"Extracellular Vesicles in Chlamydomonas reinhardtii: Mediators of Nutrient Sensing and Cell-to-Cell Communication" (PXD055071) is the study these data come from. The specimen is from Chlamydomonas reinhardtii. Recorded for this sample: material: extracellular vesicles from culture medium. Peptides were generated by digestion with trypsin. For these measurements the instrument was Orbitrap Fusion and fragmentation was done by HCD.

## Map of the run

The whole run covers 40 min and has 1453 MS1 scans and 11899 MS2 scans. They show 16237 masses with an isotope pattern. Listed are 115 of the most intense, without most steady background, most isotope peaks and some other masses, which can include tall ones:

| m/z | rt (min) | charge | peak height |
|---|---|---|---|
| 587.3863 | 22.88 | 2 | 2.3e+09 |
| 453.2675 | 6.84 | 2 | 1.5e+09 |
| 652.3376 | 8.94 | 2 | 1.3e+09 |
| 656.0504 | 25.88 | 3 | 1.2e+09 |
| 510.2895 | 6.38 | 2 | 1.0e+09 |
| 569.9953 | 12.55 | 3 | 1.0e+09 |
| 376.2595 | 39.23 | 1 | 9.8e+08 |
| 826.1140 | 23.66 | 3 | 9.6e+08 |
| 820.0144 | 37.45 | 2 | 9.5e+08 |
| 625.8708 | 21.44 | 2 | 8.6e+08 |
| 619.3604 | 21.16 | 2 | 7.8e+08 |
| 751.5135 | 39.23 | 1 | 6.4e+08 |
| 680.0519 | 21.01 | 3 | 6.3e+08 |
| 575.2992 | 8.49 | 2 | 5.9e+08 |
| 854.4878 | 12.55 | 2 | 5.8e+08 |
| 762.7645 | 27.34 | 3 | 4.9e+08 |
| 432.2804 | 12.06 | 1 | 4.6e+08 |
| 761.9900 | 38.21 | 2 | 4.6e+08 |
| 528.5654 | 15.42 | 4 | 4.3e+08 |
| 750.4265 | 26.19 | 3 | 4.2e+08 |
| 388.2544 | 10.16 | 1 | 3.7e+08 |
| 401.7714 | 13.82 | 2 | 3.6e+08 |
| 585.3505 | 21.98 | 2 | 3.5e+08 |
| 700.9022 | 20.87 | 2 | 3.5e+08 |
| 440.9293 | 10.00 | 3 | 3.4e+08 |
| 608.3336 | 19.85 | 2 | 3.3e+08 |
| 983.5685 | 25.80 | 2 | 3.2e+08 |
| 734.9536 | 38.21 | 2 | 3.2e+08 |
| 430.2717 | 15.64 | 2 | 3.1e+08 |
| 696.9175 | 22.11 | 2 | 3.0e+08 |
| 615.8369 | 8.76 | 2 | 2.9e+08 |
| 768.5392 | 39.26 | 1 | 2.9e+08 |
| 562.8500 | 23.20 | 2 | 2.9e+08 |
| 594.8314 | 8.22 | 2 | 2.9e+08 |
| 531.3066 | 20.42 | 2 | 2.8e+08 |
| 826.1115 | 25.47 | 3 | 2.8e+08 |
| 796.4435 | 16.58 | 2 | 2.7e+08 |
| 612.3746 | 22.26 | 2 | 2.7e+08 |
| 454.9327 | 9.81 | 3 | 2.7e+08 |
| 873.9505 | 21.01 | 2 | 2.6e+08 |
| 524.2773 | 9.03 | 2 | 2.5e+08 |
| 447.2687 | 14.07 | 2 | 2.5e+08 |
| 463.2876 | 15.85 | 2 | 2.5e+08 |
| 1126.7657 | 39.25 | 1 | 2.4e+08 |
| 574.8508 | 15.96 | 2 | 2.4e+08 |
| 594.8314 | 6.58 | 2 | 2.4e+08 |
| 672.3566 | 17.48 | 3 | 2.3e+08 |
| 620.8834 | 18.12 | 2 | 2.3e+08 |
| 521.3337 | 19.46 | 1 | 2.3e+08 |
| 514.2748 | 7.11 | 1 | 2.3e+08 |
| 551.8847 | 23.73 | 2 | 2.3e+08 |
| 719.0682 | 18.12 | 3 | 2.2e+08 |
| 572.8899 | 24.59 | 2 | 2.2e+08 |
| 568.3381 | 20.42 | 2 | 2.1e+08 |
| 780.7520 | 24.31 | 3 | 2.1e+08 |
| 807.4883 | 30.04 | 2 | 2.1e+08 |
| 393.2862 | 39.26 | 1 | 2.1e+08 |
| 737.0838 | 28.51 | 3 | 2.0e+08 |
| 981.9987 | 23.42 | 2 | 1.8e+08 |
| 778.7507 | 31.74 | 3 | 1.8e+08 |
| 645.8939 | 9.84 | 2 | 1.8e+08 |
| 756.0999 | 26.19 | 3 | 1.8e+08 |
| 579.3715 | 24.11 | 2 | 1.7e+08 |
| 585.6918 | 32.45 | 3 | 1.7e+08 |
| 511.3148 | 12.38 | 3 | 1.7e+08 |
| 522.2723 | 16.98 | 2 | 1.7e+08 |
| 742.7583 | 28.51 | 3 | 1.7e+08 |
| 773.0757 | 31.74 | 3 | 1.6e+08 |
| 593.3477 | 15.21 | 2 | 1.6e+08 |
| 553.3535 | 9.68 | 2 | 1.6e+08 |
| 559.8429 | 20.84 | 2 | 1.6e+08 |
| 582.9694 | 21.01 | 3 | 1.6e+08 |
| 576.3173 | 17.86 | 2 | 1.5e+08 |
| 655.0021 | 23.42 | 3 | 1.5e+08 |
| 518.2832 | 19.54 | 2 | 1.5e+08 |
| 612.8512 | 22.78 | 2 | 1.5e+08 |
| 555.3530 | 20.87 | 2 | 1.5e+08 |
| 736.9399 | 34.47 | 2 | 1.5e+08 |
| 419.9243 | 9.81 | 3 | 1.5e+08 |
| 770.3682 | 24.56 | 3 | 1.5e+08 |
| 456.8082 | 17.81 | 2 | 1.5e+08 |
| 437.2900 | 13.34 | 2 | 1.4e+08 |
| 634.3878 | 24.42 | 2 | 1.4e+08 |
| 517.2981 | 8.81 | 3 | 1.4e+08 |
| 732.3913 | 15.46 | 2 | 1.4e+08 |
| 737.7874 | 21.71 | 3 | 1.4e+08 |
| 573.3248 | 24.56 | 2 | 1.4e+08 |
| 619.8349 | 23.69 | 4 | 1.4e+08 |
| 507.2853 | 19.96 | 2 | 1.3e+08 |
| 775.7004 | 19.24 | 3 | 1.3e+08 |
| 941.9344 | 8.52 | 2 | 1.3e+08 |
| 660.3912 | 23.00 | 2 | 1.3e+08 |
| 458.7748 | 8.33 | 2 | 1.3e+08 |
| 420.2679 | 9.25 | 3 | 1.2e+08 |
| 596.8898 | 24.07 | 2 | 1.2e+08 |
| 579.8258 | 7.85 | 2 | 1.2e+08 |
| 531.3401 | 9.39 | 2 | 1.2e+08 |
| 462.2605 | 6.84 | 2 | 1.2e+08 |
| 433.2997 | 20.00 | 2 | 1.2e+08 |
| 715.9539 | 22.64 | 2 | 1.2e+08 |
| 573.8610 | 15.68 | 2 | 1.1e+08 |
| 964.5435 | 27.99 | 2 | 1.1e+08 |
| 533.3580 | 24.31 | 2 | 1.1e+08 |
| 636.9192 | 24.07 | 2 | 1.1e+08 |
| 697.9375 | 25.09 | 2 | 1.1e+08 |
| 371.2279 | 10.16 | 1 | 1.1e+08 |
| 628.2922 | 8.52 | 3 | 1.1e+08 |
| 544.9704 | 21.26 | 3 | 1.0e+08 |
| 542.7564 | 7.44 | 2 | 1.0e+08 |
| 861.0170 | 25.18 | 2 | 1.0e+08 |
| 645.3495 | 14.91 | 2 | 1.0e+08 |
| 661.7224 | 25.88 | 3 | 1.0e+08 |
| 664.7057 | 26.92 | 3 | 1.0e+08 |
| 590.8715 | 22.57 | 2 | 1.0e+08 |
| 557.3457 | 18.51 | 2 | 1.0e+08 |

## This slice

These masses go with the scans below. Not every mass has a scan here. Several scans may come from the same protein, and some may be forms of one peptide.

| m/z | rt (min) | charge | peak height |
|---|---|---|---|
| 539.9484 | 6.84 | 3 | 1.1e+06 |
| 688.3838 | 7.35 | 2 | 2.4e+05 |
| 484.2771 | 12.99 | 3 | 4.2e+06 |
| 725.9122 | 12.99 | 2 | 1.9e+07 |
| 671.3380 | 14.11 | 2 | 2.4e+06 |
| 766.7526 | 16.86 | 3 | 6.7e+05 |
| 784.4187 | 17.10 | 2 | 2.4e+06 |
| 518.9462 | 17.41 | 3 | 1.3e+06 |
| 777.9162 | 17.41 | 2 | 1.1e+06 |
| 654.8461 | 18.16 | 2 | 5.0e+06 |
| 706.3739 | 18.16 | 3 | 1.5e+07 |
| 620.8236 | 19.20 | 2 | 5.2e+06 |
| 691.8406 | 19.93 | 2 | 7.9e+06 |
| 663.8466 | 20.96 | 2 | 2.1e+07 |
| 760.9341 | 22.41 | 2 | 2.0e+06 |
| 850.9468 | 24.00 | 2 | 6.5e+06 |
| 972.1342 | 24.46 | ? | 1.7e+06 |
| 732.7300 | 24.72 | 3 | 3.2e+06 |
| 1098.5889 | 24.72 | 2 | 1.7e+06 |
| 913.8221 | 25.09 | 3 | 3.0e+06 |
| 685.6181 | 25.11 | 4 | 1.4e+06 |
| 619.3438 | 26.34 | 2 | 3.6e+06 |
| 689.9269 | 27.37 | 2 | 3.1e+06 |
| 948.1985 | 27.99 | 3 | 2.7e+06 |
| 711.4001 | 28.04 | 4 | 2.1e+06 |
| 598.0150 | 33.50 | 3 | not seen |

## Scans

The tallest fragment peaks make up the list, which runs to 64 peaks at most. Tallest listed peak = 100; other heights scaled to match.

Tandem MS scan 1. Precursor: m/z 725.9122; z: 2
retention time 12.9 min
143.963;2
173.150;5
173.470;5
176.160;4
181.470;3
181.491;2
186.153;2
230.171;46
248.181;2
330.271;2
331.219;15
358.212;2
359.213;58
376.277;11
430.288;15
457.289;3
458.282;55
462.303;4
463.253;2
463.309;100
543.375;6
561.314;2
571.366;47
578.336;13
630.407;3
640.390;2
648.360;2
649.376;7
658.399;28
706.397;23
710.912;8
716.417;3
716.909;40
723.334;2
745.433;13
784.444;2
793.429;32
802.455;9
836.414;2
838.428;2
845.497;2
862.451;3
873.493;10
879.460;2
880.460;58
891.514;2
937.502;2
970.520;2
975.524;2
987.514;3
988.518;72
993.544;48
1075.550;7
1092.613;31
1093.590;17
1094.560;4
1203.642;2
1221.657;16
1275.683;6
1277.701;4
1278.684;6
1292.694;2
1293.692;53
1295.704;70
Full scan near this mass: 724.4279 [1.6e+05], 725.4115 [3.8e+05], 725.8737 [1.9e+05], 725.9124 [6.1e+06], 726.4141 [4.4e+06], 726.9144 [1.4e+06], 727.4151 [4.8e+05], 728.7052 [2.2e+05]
Top candidate: (+229.16)-EVLSSGADSK(+229.16)
P(correct): 99%
Source protein: Ion transport domain-containing protein (CHLRE_10g434600v5, A0A2K3DA34)
Ion assignments: 230.17 whole tag, 331.22 a1, 359.21 b1, 376.28 y1, 430.29 a2, 458.28 b2, 463.31 y2, 543.38 a3, 561.31 y3-NH3, 571.37 b3, 578.34 y3, 630.41 a4, 640.39 b4-H2O, 649.38 y4, 658.40 b4, 706.40 y5, 716.91 precursor-H2O^2, 745.43 b5, 784.44 b6-H2O, 793.43 y6, 802.46 b6, 845.50 a7, 862.45 y7-H2O, 873.49 b7, 880.46 y7, 988.52 b8, 993.54 y8, 1075.55 b9, 1092.61 y9

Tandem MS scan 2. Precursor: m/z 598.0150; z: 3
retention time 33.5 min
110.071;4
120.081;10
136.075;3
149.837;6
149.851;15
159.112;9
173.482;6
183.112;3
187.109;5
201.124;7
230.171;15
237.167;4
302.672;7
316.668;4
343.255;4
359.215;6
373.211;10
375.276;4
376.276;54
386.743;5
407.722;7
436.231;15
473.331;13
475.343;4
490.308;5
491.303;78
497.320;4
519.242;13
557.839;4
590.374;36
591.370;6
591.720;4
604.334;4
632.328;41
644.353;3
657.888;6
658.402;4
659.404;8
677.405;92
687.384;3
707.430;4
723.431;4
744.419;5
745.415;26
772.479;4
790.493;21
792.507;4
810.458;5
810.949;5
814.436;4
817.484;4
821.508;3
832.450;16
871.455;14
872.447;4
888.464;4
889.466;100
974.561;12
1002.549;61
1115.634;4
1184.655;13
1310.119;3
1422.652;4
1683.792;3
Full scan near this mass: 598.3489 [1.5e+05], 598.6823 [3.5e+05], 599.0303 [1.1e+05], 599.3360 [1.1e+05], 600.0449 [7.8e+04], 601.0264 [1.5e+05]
Top candidate: (+229.16)-EC(+57.02)IISGLLSVDK(+229.16)
P(correct): 99%
Source protein: Guanosine nucleotide diphosphate dissociation inhibitor (CHLRE_09g388467v5, A8J146)
Ion assignments: 159.11 int. SV-CO, 183.11 int. IS-H2O, 187.11 int. SV, 201.12 int. IS, 230.17 whole tag, 359.22 b1, 376.28 y1, 386.74 y5-H2O^2, 491.30 y2, 519.24 b2, 590.37 y3, 604.33 a3, 632.33 b3, 677.41 y4, 745.42 b4, 772.48 y5-H2O, 790.49 y5, 814.44 b5-H2O, 832.45 b5, 871.46 b6-H2O, 889.47 b6, 974.56 a7, 1002.55 b7, 1115.63 b8, 1184.66 b9-H2O

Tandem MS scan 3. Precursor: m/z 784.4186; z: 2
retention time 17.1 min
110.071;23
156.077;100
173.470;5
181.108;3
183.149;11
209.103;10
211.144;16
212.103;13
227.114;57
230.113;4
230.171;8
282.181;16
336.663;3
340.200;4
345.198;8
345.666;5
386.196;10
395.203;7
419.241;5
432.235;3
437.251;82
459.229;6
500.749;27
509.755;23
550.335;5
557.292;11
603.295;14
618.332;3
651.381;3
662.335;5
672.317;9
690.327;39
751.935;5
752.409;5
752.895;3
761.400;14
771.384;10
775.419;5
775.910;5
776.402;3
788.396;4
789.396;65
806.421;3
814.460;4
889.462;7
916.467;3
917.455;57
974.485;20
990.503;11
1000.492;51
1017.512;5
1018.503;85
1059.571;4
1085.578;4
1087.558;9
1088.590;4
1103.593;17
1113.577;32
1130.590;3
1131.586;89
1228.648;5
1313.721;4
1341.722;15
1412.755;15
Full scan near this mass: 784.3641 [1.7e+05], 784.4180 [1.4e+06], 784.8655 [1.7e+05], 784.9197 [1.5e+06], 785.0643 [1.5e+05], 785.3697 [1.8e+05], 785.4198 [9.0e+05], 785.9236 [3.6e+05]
Top candidate: (+229.16)-DSGNSVQTLPLAH
P(correct): 99%
Source protein: Ion transport domain-containing protein (CHLRE_10g434600v5, A0A2K3DA34)
Ion assignments: 110.07 H immonium, 156.08 y1, 183.15 int. LP-CO, 209.10 y2-H2O, 211.14 int. LP, 212.10 int. QT-H2O, 227.11 y2, 230.11 int. QT, 230.17 whole tag, 282.18 int. PLA, 340.20 y3, 345.20 b1, 419.24 y4-H2O, 432.24 b2, 437.25 y4, 550.34 y5, 603.30 b4, 651.38 y6, 662.34 a5, 672.32 b5-H2O, 690.33 b5, 761.40 a6, 771.38 b6-H2O, 775.42 precursor-H2O^2, 775.91 precursor-NH3^2, 789.40 b6, 889.46 a7, 917.46 b7, 990.50 a8, 1000.49 b8-H2O, 1018.50 b8, 1103.59 a9, 1113.58 b9-H2O, 1131.59 b9, 1228.65 b10, 1313.72 a11, 1341.72 b11, 1412.76 b12

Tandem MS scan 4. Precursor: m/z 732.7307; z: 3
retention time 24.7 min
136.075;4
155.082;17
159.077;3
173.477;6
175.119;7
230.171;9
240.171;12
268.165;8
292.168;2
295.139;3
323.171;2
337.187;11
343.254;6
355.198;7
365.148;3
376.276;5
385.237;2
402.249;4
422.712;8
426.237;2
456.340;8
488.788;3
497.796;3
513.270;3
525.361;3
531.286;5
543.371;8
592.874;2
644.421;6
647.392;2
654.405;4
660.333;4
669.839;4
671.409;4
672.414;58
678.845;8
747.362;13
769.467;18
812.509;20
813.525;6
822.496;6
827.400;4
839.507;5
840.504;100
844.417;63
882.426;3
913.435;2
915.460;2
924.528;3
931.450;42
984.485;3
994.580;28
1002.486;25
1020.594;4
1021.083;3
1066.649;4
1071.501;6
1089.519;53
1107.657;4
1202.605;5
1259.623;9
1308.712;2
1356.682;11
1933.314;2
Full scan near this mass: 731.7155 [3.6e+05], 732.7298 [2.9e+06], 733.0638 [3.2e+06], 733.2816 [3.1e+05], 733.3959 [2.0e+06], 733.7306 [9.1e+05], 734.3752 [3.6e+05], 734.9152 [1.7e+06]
Top candidate: (+229.16)-LLSEPAPGISASPSEENLR
P(correct): 99%
Source protein: Uncharacterized protein (CHLRE_01g026600v5, A8HQ77)
Ion assignments: 155.08 int. PG, 159.08 int. SA, 175.12 y1, 230.17 whole tag, 268.17 int. PGI, 323.17 int. PAPG, 343.25 b1, 355.20 int. PGIS, 402.25 y3, 422.71 y7^2, 426.24 int. PGISA, 456.34 b2, 513.27 int. PGISAS, 525.36 b3-H2O, 531.29 y4, 543.37 b3, 644.42 a4, 654.41 b4-H2O, 660.33 y5, 669.84 y13-H2O^2, 672.41 b4, 678.85 y13^2, 747.36 y6, 769.47 b5, 812.51 a6, 822.50 b6-H2O, 840.50 b6, 844.42 y7, 913.44 y8-H2O, 931.45 y8, 994.58 b8, 1002.49 y9, 1071.50 y10-H2O, 1089.52 y10, 1107.66 b9, 1202.61 y11, 1259.62 y12, 1356.68 y13

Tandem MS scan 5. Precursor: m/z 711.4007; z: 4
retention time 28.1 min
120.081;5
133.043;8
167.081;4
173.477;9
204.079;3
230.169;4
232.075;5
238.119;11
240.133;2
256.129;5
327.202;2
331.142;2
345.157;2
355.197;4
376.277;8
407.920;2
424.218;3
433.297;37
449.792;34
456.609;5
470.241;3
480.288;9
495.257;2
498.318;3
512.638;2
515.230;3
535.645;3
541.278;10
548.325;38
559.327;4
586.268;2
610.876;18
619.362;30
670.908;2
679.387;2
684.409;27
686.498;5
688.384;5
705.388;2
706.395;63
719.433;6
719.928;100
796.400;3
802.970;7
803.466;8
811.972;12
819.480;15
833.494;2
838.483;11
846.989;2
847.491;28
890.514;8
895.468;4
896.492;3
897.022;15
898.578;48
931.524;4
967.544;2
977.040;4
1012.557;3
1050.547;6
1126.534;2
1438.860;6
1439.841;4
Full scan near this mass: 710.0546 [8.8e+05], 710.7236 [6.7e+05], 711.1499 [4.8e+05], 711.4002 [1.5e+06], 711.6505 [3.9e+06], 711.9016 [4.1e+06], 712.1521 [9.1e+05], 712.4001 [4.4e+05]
Top candidate: (+229.16)-K(+229.16)VPDPPQFAPSAVC(+57.02)AISADGK(+229.16)
P(correct): 99%
Source protein: Ion transport domain-containing protein (CHLRE_10g434600v5, A0A2K3DA34)
Ion assignments: 120.08 F immonium, 133.04 C(cam) immonium, 204.08 int. C(+57.02)A-CO, 230.17 whole tag, 232.08 int. C(+57.02)A, 238.12 int. APS-H2O, 256.13 int. APS, 331.14 int. AVC(+57.02), 355.20 int. PSAV, 376.28 y1, 433.30 y2, 449.79 b4^2, 470.24 int. PPQF, 498.32 b5^2, 515.23 int. PSAVC(+57.02), 541.28 int. PPQFA, 548.33 y3, 586.27 int. PSAVC(+57.02)A, 610.88 b7^2, 619.36 y4, 684.41 b8^2, 686.50 b2, 688.38 y5-H2O, 706.40 y5, 719.93 b9^2, 802.97 b11-H2O^2, 803.47 b11-H2O^2 isotope, 811.97 b11^2, 819.48 y6, 838.48 b12-H2O^2, 847.49 b12^2, 890.51 y7, 897.02 b13^2, 898.58 b4, 977.04 b14^2, 1012.56 b15^2, 1050.55 y8, 1438.86 b9

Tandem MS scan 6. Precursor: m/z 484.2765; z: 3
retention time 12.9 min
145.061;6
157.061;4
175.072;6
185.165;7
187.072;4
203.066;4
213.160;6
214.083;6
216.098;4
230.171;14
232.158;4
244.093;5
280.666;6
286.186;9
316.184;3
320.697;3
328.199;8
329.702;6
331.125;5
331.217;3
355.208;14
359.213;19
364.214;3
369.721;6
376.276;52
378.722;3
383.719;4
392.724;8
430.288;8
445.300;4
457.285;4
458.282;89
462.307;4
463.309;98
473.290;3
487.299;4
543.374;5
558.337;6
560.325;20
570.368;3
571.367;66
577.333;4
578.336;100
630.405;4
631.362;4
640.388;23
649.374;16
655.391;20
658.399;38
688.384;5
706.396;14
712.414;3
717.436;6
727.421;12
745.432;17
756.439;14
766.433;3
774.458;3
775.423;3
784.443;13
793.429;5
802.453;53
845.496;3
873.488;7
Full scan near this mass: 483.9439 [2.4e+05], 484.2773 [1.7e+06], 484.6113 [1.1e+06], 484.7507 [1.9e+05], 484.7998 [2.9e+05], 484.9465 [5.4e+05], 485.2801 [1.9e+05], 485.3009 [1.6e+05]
The same neutral mass as scan 1, in a different charge state and at about the same time. The peaks in common include that scan's b6, b7, y1, y2, y3, y4, y5 and y6.
Top candidate: (+229.16)-EVLSSGADSK(+229.16)
P(correct): 99%
Source protein: Ion transport domain-containing protein (CHLRE_10g434600v5, A0A2K3DA34)
Ion assignments: 145.06 int. SG, 157.06 int. SS-H2O, 175.07 int. SS, 185.17 int. VL-CO, 187.07 int. AD, 203.07 int. DS, 213.16 int. VL, 216.10 int. SGA, 230.17 whole tag, 232.16 y2^2, 244.09 int. GAD, 280.67 y3-H2O^2, 316.18 y4-H2O^2, 331.13 int. SGAD, 331.22 a1, 359.21 b1, 376.28 y1, 430.29 a2, 445.30 y2-H2O, 458.28 b2, 463.31 y2, 543.37 a3, 560.33 y3-H2O, 571.37 b3, 578.34 y3, 630.41 a4, 631.36 y4-H2O, 640.39 b4-H2O, 649.37 y4, 658.40 b4, 688.38 y5-H2O, 706.40 y5, 717.44 a5, 727.42 b5-H2O, 745.43 b5, 774.46 a6, 775.42 y6-H2O, 784.44 b6-H2O, 793.43 y6, 802.45 b6, 845.50 a7, 873.49 b7

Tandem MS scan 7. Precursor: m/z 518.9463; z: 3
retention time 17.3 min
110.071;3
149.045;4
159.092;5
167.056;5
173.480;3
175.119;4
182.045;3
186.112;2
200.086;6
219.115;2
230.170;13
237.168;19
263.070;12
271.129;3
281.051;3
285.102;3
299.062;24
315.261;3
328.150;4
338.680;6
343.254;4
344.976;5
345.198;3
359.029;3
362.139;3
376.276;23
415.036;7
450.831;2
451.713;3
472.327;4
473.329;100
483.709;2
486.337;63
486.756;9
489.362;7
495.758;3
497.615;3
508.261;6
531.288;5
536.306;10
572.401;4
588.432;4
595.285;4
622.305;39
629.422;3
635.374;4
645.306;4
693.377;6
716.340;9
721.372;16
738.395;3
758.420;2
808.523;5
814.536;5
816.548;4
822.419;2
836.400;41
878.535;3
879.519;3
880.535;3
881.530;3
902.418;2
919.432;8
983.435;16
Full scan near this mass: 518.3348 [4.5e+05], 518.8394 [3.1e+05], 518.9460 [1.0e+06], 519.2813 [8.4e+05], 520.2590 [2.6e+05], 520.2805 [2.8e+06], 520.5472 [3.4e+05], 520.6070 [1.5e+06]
Top candidate: (+229.16)-DYNVDM(+15.99)VPK(+229.16)
P(correct): 99%
Source protein: Guanosine nucleotide diphosphate dissociation inhibitor (CHLRE_09g388467v5, A8J146)
Ion assignments: 230.17 whole tag, 237.17 y2^2, 263.07 int. DM(+15.99), 345.20 b1, 362.14 int. VDM(+15.99), 376.28 y1, 473.33 y2, 497.62 precursor-CH4SO^3, 508.26 b2, 572.40 y3, 622.31 b3, 693.38 a4, 721.37 b4, 836.40 b5, 919.43 b6-CH4SO, 983.44 b6

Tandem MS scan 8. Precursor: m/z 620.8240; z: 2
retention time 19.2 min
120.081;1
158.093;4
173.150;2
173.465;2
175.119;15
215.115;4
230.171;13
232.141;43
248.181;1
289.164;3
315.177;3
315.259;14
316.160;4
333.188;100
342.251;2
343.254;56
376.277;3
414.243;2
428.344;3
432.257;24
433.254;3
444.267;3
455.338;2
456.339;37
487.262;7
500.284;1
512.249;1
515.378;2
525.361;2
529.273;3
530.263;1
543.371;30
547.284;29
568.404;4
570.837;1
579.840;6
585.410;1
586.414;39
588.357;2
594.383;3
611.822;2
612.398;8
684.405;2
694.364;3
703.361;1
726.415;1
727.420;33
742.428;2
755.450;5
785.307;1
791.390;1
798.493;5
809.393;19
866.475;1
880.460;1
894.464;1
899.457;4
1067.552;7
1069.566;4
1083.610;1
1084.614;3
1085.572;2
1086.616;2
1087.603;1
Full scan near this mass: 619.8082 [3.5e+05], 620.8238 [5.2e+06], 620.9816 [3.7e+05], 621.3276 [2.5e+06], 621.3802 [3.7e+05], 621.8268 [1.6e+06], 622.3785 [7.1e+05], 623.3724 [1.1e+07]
Top candidate: (+229.16)-ILSC(+47.98)DVTGR
P(correct): 90%
Source protein: Ion transport domain-containing protein (CHLRE_10g434600v5, A0A2K3DA34)
Ion assignments: 158.09 y1-NH3, 175.12 y1, 215.12 y2-NH3, 230.17 whole tag, 232.14 y2, 315.18 y3-H2O, 315.26 a1, 316.16 y3-NH3, 333.19 y3, 343.25 b1, 414.24 y4-H2O, 428.34 a2, 432.26 y4, 456.34 b2, 515.38 a3, 525.36 b3-H2O, 529.27 y5-H2O, 543.37 b3, 547.28 y5, 611.82 precursor-H2O^2, 694.36 b4, 785.31 y7, 809.39 b5

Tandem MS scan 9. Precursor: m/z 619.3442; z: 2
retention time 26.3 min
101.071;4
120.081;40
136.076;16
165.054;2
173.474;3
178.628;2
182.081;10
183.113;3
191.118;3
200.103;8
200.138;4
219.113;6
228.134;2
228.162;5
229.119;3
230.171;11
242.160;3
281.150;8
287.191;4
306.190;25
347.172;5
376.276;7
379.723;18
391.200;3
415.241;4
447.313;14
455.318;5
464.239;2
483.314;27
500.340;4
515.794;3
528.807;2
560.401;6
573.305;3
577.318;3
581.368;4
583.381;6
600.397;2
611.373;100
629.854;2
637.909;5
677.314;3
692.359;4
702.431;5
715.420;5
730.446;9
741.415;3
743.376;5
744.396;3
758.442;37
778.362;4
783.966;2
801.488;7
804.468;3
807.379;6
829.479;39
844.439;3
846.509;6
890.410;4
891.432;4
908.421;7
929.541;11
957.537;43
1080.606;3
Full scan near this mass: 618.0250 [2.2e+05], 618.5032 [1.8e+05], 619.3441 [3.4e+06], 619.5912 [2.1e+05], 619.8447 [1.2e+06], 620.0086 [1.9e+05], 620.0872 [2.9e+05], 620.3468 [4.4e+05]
Top candidate: (+229.16)-GPVQFAQVY
P(correct): 99%
Source protein: Ion transport domain-containing protein (CHLRE_10g434600v5, A0A2K3DA34)
Ion assignments: 101.07 Q immonium, 120.08 F immonium, 136.08 Y immonium, 182.08 y1, 191.12 int. FA-CO, 200.10 int. AQ, 200.14 int. VQ-CO, 219.11 int. FA, 228.13 int. VQ, 230.17 whole tag, 281.15 y2, 287.19 b1, 347.17 int. QFA, 391.20 y3-H2O, 455.32 a3, 483.31 b3, 583.38 a4, 611.37 b4, 730.45 a5, 741.42 b5-NH3, 758.44 b5, 801.49 a6, 829.48 b6, 929.54 a7, 957.54 b7

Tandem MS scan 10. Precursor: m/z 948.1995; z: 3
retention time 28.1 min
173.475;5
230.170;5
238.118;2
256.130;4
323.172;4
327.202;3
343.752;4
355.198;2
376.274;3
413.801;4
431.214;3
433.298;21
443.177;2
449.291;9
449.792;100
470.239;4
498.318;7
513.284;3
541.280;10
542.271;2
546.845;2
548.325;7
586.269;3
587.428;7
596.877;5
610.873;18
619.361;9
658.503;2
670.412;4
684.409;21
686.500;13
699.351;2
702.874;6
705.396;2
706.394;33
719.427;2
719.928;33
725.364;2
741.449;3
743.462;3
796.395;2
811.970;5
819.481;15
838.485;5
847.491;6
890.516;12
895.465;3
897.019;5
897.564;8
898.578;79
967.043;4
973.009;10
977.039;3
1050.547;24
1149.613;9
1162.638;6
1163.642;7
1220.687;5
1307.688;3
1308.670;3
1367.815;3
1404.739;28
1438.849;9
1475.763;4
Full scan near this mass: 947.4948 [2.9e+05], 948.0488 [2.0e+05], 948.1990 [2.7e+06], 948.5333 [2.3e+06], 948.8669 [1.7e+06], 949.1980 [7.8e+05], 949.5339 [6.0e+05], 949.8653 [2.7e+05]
The same neutral mass as scan 5, at another charge and at about the same time. Recurring here: that scan's y1, y2, y3, y4, y5, y6, y7 and y8.
Top candidate: (+229.16)-K(+229.16)VPDPPQFAPSAVC(+57.02)AISADGK(+229.16)
P(correct): 99%
Source protein: Ion transport domain-containing protein (CHLRE_10g434600v5, A0A2K3DA34)
Ion assignments: 230.17 whole tag, 238.12 int. APS-H2O, 256.13 int. APS, 323.17 int. PPQ, 343.75 b2^2, 355.20 int. PSAV, 376.27 y1, 433.30 y2, 449.79 b4^2, 470.24 int. PPQF, 498.32 b5^2, 541.28 int. PPQFA, 546.85 b6^2, 548.33 y3, 586.27 int. PSAVC(+57.02)A, 587.43 b1, 610.87 b7^2, 619.36 y4, 658.50 a2, 684.41 b8^2, 686.50 b2, 702.87 y12^2, 706.39 y5, 719.93 b9^2, 811.97 b11^2, 819.48 y6, 838.49 b12-H2O^2, 847.49 b12^2, 890.52 y7, 897.02 b13^2, 898.58 b4, 973.01 y17^2, 977.04 b14^2, 1050.55 y8, 1149.61 y9, 1307.69 y11, 1367.82 b8, 1404.74 y12, 1438.85 b9, 1475.76 y13

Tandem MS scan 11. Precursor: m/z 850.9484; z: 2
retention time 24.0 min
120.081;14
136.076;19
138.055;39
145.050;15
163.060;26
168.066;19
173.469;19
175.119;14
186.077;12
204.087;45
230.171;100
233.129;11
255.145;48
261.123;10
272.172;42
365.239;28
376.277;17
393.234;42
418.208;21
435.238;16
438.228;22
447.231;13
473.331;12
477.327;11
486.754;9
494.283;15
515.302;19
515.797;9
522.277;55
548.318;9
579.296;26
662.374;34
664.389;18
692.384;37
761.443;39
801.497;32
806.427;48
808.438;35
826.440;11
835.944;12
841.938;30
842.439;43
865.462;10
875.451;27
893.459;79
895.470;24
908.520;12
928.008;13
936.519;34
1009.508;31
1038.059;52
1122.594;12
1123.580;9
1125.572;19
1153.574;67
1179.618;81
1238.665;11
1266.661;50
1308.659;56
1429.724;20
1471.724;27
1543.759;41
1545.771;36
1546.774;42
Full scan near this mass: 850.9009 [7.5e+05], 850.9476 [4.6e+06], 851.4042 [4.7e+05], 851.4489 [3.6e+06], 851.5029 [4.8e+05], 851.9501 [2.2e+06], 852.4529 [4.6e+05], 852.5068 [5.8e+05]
Top candidate: (+229.16)-YEGLNSPYLYPR
P(correct): 99%
Source protein: Guanosine nucleotide diphosphate dissociation inhibitor (CHLRE_09g388467v5, A8J146)
Ion assignments: 136.08 Y immonium, 175.12 y1, 230.17 whole tag, 233.13 int. PY-CO, 255.15 y2-NH3, 261.12 int. PY, 272.17 y2, 365.24 a1, 393.23 b1, 418.21 y3-NH3, 435.24 y3, 494.28 a2, 522.28 b2, 548.32 y4, 579.30 b3, 664.39 a4, 692.38 b4, 806.43 b5, 808.44 y6, 841.94 precursor-H2O^2, 842.44 precursor-NH3^2, 865.46 a6, 875.45 b6-H2O, 893.46 b6, 895.47 y7, 1009.51 y8, 1122.59 y9, 1153.57 b8, 1179.62 y10, 1238.67 a9, 1266.66 b9, 1308.66 y11, 1429.72 b10

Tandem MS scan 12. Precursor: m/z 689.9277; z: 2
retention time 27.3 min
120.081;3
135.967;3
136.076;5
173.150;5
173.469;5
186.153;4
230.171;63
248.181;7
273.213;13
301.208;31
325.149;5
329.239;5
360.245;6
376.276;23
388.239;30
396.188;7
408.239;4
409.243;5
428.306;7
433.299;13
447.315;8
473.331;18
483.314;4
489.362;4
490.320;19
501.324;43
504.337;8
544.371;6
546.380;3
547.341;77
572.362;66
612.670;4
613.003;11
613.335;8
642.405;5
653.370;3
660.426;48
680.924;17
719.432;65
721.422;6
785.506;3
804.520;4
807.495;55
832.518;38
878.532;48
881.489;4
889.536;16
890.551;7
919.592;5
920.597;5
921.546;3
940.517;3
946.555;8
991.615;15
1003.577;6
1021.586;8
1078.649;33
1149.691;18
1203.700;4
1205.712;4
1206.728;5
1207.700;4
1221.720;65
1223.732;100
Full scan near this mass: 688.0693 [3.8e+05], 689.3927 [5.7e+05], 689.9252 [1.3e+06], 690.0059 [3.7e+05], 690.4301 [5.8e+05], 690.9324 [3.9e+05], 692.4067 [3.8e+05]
Top candidate: (+229.16)-ASLAFLGGGK(+229.16)
P(correct): 99%
Source protein: Ion transport domain-containing protein (CHLRE_10g434600v5, A0A2K3DA34)
Ion assignments: 120.08 F immonium, 230.17 whole tag, 273.21 a1, 301.21 b1, 360.25 a2, 376.28 y1, 388.24 b2, 433.30 y2, 473.33 a3, 483.31 b3-H2O, 490.32 y3, 501.32 b3, 547.34 y4, 572.36 b4, 660.43 y5, 680.92 precursor-H2O^2, 719.43 b5, 804.52 a6, 807.50 y6, 832.52 b6, 878.53 y7, 889.54 b7, 946.56 b8, 991.62 y8, 1003.58 b9, 1078.65 y9

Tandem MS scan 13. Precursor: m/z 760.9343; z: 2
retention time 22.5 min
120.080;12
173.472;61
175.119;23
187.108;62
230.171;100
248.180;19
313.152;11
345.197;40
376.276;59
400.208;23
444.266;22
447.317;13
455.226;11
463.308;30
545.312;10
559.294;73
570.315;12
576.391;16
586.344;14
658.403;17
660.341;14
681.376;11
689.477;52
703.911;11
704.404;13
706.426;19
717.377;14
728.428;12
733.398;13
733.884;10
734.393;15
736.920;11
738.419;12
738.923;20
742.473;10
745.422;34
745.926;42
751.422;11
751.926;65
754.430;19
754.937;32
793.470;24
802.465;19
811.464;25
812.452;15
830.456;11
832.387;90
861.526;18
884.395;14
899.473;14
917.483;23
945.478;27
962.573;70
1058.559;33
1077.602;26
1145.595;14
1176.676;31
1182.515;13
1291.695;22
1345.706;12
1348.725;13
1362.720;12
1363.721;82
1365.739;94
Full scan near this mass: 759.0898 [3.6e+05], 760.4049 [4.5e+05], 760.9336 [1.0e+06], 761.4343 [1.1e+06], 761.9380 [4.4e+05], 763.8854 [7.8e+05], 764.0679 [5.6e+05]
Top candidate: (+229.16)-DVDTGDLLSK(+229.16)
P(correct): 99%
Source protein: Ion transport domain-containing protein (CHLRE_10g434600v5, A0A2K3DA34)
Ion assignments: 230.17 whole tag, 345.20 b1, 376.28 y1, 444.27 b2, 463.31 y2, 559.29 b3, 576.39 y3, 660.34 b4, 689.48 y4, 751.93 precursor-H2O^2, 832.39 b6, 861.53 y6, 917.48 a7, 945.48 b7, 962.57 y7, 1058.56 b8, 1077.60 y8, 1145.60 b9, 1176.68 y9

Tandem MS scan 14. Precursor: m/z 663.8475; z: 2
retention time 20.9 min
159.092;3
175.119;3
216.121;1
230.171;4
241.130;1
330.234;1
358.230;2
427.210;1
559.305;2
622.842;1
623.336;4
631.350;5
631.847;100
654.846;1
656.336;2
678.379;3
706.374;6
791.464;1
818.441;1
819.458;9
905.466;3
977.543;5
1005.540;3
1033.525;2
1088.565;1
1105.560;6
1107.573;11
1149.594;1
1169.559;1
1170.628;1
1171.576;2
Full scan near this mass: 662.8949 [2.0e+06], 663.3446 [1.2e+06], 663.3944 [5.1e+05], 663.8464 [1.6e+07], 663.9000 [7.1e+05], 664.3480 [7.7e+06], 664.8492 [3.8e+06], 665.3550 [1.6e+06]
Top candidate: (+229.16)-QSNFLWM(+15.99)R
P(correct): 99%
Source protein: Ion transport domain-containing protein (CHLRE_10g434600v5, A0A2K3DA34)
Ion assignments: 159.09 W immonium, 175.12 y1, 230.17 whole tag, 330.23 a1, 358.23 b1, 559.31 b3, 631.85 precursor-CH4SO^2, 654.85 precursor-H2O^2, 678.38 a4, 706.37 b4, 791.46 a5, 819.46 b5, 905.47 y7-CH4SO, 977.54 a6, 1005.54 b6

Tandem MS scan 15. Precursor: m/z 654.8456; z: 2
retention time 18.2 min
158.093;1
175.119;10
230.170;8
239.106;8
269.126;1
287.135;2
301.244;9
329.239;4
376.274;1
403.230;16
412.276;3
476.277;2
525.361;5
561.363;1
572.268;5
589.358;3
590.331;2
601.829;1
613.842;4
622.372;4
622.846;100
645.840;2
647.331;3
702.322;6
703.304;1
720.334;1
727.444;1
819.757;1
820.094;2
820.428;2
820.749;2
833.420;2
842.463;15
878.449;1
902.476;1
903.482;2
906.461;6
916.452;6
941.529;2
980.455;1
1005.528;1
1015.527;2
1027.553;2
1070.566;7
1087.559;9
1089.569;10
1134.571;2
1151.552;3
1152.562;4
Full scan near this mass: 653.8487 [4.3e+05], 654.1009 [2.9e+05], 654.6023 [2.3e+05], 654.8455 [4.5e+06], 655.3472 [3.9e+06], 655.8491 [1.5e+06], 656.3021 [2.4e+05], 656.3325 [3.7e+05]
Top candidate: (+229.16)-VM(+15.99)LW(+15.99)DVER
P(correct): 75%
Source protein: Ion transport domain-containing protein (CHLRE_10g434600v5, A0A2K3DA34), if the peptide is right
Ion assignments: 158.09 y1-NH3, 175.12 y1, 230.17 whole tag, 287.14 y2-NH3, 301.24 a1, 329.24 b1, 403.23 y3, 412.28 b2-CH4SO, 476.28 b2, 525.36 b3-CH4SO, 561.36 a3, 589.36 b3, 622.85 precursor-CH4SO^2, 645.84 precursor-H2O^2, 702.32 y5-H2O, 703.30 y5-NH3, 720.33 y5, 833.42 y6, 842.46 b5-CH4SO, 906.46 b5, 916.45 y7-CH4SO, 941.53 b6-CH4SO, 980.46 y7, 1005.53 b6, 1134.57 b7

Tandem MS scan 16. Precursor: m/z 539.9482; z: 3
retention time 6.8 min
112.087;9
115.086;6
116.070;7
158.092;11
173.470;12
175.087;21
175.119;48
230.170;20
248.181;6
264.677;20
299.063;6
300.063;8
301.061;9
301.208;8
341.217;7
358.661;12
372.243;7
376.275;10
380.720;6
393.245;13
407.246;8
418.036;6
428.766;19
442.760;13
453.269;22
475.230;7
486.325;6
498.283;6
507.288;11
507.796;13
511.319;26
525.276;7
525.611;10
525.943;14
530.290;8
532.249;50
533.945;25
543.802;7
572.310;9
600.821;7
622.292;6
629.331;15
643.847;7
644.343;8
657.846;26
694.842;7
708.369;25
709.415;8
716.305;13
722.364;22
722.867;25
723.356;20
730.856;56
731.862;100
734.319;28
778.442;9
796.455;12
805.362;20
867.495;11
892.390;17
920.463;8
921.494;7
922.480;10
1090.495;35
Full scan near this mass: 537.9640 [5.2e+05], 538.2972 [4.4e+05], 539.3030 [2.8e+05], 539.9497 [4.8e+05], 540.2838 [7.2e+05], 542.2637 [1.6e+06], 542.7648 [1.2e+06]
Top candidate: (+229.16)-AARPTSAW(+15.99)GGGGER
P(correct): 90%
Source protein: Ion transport domain-containing protein (CHLRE_10g434600v5, A0A2K3DA34)
Ion assignments: 112.09 R-NH3 immonium, 158.09 y1-NH3, 175.12 y1, 230.17 whole tag, 264.68 b3^2, 301.21 b1, 358.66 y7-H2O^2, 372.24 b2, 407.25 b6^2, 442.76 b7^2, 475.23 y5, 511.32 b3-NH3, 532.25 y6, 533.95 precursor-H2O^3, 543.80 b8^2, 572.31 b9^2, 600.82 b10^2, 629.33 b11^2, 657.85 b12^2, 709.42 b5-NH3, 722.36 b13^2, 722.87 b13^2 isotope, 734.32 y7, 796.46 b6-NH3, 805.36 y8, 867.50 b7-NH3, 892.39 y9, 1090.50 y11

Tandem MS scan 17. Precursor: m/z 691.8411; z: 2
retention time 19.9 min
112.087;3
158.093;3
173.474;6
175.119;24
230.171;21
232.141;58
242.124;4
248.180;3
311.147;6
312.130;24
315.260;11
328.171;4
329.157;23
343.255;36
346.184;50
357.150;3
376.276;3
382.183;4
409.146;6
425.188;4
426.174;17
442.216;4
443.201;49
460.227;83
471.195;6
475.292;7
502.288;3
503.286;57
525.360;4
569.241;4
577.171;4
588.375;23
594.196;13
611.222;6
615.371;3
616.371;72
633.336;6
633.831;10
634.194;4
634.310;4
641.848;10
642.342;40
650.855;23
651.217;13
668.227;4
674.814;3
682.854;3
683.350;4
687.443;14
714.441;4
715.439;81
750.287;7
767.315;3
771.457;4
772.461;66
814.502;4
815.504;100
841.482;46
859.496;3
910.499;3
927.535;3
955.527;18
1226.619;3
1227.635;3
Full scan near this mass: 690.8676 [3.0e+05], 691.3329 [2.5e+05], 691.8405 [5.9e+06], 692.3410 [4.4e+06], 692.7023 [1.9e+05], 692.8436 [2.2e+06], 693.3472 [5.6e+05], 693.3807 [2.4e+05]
Top candidate: (+229.16)-LC(+57.02)LVGC(+47.98)NNGR
P(correct): 90%
Source protein: Ion transport domain-containing protein (CHLRE_10g434600v5, A0A2K3DA34)
Ion assignments: 112.09 R-NH3 immonium, 158.09 y1-NH3, 175.12 y1, 230.17 whole tag, 232.14 y2, 315.26 a1, 328.17 y3-H2O, 329.16 y3-NH3, 343.26 b1, 346.18 y3, 442.22 y4-H2O, 443.20 y4-NH3, 460.23 y4, 475.29 a2, 503.29 b2, 588.38 a3, 594.20 y5-NH3, 611.22 y5, 616.37 b3, 651.22 y6-NH3, 687.44 a4, 715.44 b4, 750.29 y7-NH3, 767.32 y7, 772.46 b5

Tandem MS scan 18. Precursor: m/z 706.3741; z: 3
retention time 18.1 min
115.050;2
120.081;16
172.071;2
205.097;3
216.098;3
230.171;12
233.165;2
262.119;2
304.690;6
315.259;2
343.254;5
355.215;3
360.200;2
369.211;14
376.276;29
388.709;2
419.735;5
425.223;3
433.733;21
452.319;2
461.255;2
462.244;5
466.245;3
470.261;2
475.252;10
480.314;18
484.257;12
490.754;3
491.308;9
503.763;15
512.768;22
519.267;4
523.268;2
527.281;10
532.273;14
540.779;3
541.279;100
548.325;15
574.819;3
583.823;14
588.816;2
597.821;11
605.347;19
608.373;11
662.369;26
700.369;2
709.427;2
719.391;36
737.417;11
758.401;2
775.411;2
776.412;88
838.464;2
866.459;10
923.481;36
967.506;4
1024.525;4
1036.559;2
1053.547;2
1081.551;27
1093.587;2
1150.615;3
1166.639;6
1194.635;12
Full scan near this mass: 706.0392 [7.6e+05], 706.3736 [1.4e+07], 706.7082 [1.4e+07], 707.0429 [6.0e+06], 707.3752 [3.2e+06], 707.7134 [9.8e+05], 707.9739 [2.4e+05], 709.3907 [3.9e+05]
Top candidate: (+229.16)-IHQEETGGLFGGGGGDK(+229.16)
P(correct): 99%
Source protein: Ion transport domain-containing protein (CHLRE_10g434600v5, A0A2K3DA34)
Ion assignments: 115.05 int. GG, 120.08 F immonium, 172.07 int. GGG, 205.10 int. FG, 216.10 int. TGG, 230.17 whole tag, 262.12 int. FGG, 304.69 b3^2, 315.26 a1, 343.25 b1, 360.20 y6^2, 369.21 b4^2, 376.28 y1, 388.71 y7^2, 425.22 b5-NH3^2, 433.73 b5^2, 452.32 a2, 462.24 y8^2, 475.25 b6-H2O^2, 480.31 b2, 484.26 b6^2, 491.31 y2, 503.76 b7-H2O^2, 512.77 b7^2, 532.27 b8-H2O^2, 541.28 b8^2, 548.33 y3, 588.82 b9-H2O^2, 597.82 b9^2, 605.35 y4, 608.37 b3, 662.37 y5, 700.37 precursor-H2O^3, 719.39 y6, 737.42 b4, 758.40 y7-H2O, 776.41 y7, 838.46 a5, 866.46 b5, 923.48 y8, 967.51 b6, 1024.53 b7, 1036.56 y9, 1081.55 b8, 1093.59 y10, 1150.62 y11, 1166.64 a9, 1194.64 b9

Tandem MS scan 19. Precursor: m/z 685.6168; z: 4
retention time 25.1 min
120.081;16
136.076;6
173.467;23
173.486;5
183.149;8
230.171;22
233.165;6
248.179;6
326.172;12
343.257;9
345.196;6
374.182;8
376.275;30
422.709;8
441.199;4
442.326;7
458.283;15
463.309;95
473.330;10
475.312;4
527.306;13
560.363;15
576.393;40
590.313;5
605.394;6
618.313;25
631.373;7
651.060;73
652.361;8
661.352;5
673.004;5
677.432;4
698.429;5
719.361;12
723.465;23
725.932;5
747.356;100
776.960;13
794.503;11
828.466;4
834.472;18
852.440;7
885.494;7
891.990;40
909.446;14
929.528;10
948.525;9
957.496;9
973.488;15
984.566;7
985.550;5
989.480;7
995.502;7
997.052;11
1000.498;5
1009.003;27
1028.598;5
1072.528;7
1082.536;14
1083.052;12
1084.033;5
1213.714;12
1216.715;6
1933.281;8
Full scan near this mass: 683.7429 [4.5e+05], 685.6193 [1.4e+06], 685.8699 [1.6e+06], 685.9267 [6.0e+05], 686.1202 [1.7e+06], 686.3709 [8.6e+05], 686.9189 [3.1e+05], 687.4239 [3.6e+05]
Top candidate: (+229.16)-DIC(+57.02)EPLDDGTK(+229.16)DQAFISK(+229.16)
P(correct): 99%
Source protein: Guanosine nucleotide diphosphate dissociation inhibitor (CHLRE_09g388467v5, A8J146)
Ion assignments: 120.08 F immonium, 230.17 whole tag, 326.17 int. PLD, 345.20 b1, 376.28 y1, 441.20 int. PLDD, 458.28 b2, 463.31 y2, 576.39 y3, 590.31 a3, 618.31 b3, 719.36 a4, 723.47 y4, 747.36 b4, 776.96 y10^2, 794.50 y5, 834.47 y11^2, 891.99 y12^2, 909.45 b12^2, 948.53 y13^2, 957.50 b6, 973.49 b13^2, 997.05 y14^2, 1000.50 b14-NH3^2, 1009.00 b14^2, 1072.53 b7, 1082.54 b15^2

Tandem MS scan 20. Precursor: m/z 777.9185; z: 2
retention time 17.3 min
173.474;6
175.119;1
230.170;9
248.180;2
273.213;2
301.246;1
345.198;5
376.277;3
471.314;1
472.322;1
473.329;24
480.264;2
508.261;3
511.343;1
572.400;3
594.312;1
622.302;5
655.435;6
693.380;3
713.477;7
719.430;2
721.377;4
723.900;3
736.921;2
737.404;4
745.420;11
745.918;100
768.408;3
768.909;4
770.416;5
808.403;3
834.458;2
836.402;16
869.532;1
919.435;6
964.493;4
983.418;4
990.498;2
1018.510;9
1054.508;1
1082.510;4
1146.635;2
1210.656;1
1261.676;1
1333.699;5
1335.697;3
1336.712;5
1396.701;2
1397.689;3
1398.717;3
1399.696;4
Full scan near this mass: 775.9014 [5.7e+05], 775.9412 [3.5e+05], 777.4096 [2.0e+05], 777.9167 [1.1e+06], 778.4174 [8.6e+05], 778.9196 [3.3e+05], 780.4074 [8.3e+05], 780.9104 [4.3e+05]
The same neutral mass as scan 7, at another charge and at about the same time. Shared peaks include scan 7's b2, b3, b4, b5, b6, y1, y2 and y3.
Top candidate: (+229.16)-DYNVDM(+15.99)VPK(+229.16)
P(correct): 99%
Source protein: Guanosine nucleotide diphosphate dissociation inhibitor (CHLRE_09g388467v5, A8J146)
Ion assignments: 230.17 whole tag, 345.20 b1, 376.28 y1, 473.33 y2, 480.26 a2, 508.26 b2, 572.40 y3, 594.31 a3, 622.30 b3, 655.44 y4-CH4SO, 693.38 a4, 719.43 y4, 721.38 b4, 745.92 precursor-CH4SO^2, 768.91 precursor-H2O^2, 808.40 a5, 834.46 y5, 836.40 b5, 869.53 y6-CH4SO, 919.44 b6-CH4SO, 983.42 b6, 1018.51 b7-CH4SO, 1054.51 a7, 1082.51 b7, 1146.64 y8-CH4SO, 1210.66 y8

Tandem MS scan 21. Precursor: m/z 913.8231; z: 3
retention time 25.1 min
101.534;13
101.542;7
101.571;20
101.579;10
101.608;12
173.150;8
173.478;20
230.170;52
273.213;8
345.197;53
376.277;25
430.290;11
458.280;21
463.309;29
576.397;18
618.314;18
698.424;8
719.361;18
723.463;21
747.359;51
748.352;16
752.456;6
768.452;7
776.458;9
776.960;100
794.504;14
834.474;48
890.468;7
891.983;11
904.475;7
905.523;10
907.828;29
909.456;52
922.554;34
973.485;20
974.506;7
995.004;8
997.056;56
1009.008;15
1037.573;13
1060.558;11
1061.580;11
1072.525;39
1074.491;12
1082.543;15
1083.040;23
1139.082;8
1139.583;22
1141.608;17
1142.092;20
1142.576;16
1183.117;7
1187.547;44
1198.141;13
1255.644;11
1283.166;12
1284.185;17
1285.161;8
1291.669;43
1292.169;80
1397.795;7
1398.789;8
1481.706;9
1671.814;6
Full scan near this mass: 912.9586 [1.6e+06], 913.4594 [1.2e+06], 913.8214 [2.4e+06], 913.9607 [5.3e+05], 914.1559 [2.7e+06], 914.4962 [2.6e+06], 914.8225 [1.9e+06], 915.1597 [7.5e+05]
Same neutral mass as scan 19, at another charge and at about the same time. The peaks in common include scan 19's y2, y3, y4, y5, y10^2, y11^2, y12^2 and y14^2.
Top candidate: (+229.16)-DIC(+57.02)EPLDDGTK(+229.16)DQAFISK(+229.16)
P(correct): 99%
Source protein: Guanosine nucleotide diphosphate dissociation inhibitor (CHLRE_09g388467v5, A8J146)
Ion assignments: 230.17 whole tag, 345.20 b1, 376.28 y1, 430.29 a2, 458.28 b2, 463.31 y2, 576.40 y3, 618.31 b3, 719.36 a4, 723.46 y4, 747.36 b4, 768.45 y10-NH3^2, 776.96 y10^2, 794.50 y5, 834.47 y11^2, 891.98 y12^2, 905.52 y6-NH3, 907.83 precursor-H2O^3, 909.46 b12^2, 922.55 y6, 973.49 b13^2, 997.06 y14^2, 1009.01 b14^2, 1037.57 y7, 1061.58 y15^2, 1072.53 b7, 1082.54 b15^2, 1083.04 b15^2 isotope, 1139.08 b16^2, 1139.58 b16^2 isotope, 1141.61 y16^2, 1187.55 b8, 1198.14 y17^2

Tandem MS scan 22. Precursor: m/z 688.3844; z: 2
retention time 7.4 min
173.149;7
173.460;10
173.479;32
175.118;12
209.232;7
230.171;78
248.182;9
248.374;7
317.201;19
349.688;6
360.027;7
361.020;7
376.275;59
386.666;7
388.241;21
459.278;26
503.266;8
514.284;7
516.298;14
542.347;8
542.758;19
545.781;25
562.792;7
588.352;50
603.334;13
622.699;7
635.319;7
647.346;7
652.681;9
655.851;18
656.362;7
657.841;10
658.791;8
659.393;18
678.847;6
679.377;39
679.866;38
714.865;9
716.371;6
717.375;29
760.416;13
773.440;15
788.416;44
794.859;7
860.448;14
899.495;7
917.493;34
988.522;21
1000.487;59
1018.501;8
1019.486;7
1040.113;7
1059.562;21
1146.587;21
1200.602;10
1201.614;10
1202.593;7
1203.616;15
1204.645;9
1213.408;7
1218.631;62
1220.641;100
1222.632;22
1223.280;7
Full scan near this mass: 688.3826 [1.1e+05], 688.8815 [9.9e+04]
Top candidate: (+229.16)-SAAGSNAPDK(+229.16)
P(correct): 99%
Source protein: Ion transport domain-containing protein (CHLRE_10g434600v5, A0A2K3DA34)
Ion assignments: 230.17 whole tag, 317.20 b1, 376.28 y1, 388.24 b2, 459.28 b3, 516.30 b4, 588.35 y3, 603.33 b5, 659.39 y4, 679.38 precursor-H2O^2, 679.87 precursor-NH3^2, 717.38 b6, 760.42 a7, 773.44 y5, 788.42 b7, 899.50 y7-H2O, 917.49 y7, 988.52 y8, 1000.49 b9, 1059.56 y9

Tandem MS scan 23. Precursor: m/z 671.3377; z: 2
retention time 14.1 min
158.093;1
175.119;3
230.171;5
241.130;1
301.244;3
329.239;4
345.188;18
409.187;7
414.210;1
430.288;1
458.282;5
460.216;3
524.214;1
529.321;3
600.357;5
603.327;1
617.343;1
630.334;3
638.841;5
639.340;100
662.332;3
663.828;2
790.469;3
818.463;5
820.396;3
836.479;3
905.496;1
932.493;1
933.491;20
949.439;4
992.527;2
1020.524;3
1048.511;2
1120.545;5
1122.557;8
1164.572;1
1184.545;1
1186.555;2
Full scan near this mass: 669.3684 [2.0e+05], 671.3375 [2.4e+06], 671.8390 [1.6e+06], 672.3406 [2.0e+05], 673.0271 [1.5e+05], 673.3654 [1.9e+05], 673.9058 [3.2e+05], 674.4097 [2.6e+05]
Top candidate: (+229.16)-VEAAAFN(+0.98)SM(+15.99)R
P(correct): 99%
Source protein: Ion transport domain-containing protein (CHLRE_10g434600v5, A0A2K3DA34)
Ion assignments: 158.09 y1-NH3, 175.12 y1, 230.17 whole tag, 301.24 a1, 329.24 b1, 345.19 y3-CH4SO, 409.19 y3, 430.29 a2, 458.28 b2, 460.22 y4-CH4SO, 524.21 y4, 529.32 b3, 600.36 b4, 639.34 precursor-CH4SO^2, 662.33 precursor-H2O^2, 790.47 a6, 818.46 b6, 820.40 y8-CH4SO, 905.50 a7, 933.49 b7, 949.44 y9-CH4SO, 992.53 a8, 1020.52 b8

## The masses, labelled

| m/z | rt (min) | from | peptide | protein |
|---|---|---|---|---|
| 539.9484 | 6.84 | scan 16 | (+229.16)-AARPTSAW(+15.99)GGGGER | Ion transport domain-containing protein (A0A2K3DA34) |
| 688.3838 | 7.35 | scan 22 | (+229.16)-SAAGSNAPDK(+229.16) | Ion transport domain-containing protein (A0A2K3DA34) |
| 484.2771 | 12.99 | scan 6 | (+229.16)-EVLSSGADSK(+229.16) | Ion transport domain-containing protein (A0A2K3DA34) |
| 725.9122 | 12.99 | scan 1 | (+229.16)-EVLSSGADSK(+229.16) | Ion transport domain-containing protein (A0A2K3DA34) |
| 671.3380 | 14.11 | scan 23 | (+229.16)-VEAAAFN(+0.98)SM(+15.99)R | Ion transport domain-containing protein (A0A2K3DA34) |
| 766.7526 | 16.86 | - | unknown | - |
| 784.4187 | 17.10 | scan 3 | (+229.16)-DSGNSVQTLPLAH | Ion transport domain-containing protein (A0A2K3DA34) |
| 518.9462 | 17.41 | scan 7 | (+229.16)-DYNVDM(+15.99)VPK(+229.16) | Guanosine nucleotide diphosphate dissociation inhibitor (A8J146) |
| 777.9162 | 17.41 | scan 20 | (+229.16)-DYNVDM(+15.99)VPK(+229.16) | Guanosine nucleotide diphosphate dissociation inhibitor (A8J146) |
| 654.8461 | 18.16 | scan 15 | (+229.16)-VM(+15.99)LW(+15.99)DVER (uncertain) | Ion transport domain-containing protein (A0A2K3DA34), if the peptide is right |
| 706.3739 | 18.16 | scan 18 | (+229.16)-IHQEETGGLFGGGGGDK(+229.16) | Ion transport domain-containing protein (A0A2K3DA34) |
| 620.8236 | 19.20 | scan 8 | (+229.16)-ILSC(+47.98)DVTGR | Ion transport domain-containing protein (A0A2K3DA34) |
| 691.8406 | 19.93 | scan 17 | (+229.16)-LC(+57.02)LVGC(+47.98)NNGR | Ion transport domain-containing protein (A0A2K3DA34) |
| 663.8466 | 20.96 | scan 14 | (+229.16)-QSNFLWM(+15.99)R | Ion transport domain-containing protein (A0A2K3DA34) |
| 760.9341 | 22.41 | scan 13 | (+229.16)-DVDTGDLLSK(+229.16) | Ion transport domain-containing protein (A0A2K3DA34) |
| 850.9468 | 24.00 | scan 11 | (+229.16)-YEGLNSPYLYPR | Guanosine nucleotide diphosphate dissociation inhibitor (A8J146) |
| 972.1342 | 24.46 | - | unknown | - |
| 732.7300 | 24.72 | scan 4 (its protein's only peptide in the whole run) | (+229.16)-LLSEPAPGISASPSEENLR | Uncharacterized protein (A8HQ77) (rests on one peptide) |
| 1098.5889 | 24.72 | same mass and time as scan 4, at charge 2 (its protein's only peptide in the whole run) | (+229.16)-LLSEPAPGISASPSEENLR | Uncharacterized protein (A8HQ77) (rests on one peptide) |
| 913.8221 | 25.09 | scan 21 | (+229.16)-DIC(+57.02)EPLDDGTK(+229.16)DQAFISK(+229.16) | Guanosine nucleotide diphosphate dissociation inhibitor (A8J146) |
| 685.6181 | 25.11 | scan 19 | (+229.16)-DIC(+57.02)EPLDDGTK(+229.16)DQAFISK(+229.16) | Guanosine nucleotide diphosphate dissociation inhibitor (A8J146) |
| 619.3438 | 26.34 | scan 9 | (+229.16)-GPVQFAQVY | Ion transport domain-containing protein (A0A2K3DA34) |
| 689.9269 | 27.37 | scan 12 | (+229.16)-ASLAFLGGGK(+229.16) | Ion transport domain-containing protein (A0A2K3DA34) |
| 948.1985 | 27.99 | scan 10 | (+229.16)-K(+229.16)VPDPPQFAPSAVC(+57.02)AISADGK(+229.16) | Ion transport domain-containing protein (A0A2K3DA34) |
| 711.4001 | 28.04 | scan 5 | (+229.16)-K(+229.16)VPDPPQFAPSAVC(+57.02)AISADGK(+229.16) | Ion transport domain-containing protein (A0A2K3DA34) |
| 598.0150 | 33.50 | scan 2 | (+229.16)-EC(+57.02)IISGLLSVDK(+229.16) | Guanosine nucleotide diphosphate dissociation inhibitor (A8J146) |

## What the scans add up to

- Scans 1, 3, 5, 6, 8, 9, 10, 12, 13, 14, 16, 17, 18, 22 and 23: 13 peptides of Ion transport domain-containing protein (CHLRE_10g434600v5, A0A2K3DA34). These scans cover residues 48-68, 83-92, 180-188, 372-380, 413-422, 444-453, 720-729, 791-800, 849-861, 1043-1050, 1112-1142 and 1167-1176 of its 1857 residues. Scan 15 may belong here too.
- Scans 2, 7, 11, 19, 20 and 21: 4 peptides of Guanosine nucleotide diphosphate dissociation inhibitor (CHLRE_09g388467v5, A8J146). These scans cover residues 16-27, 70-78, 218-229 and 386-403 of its 442 residues.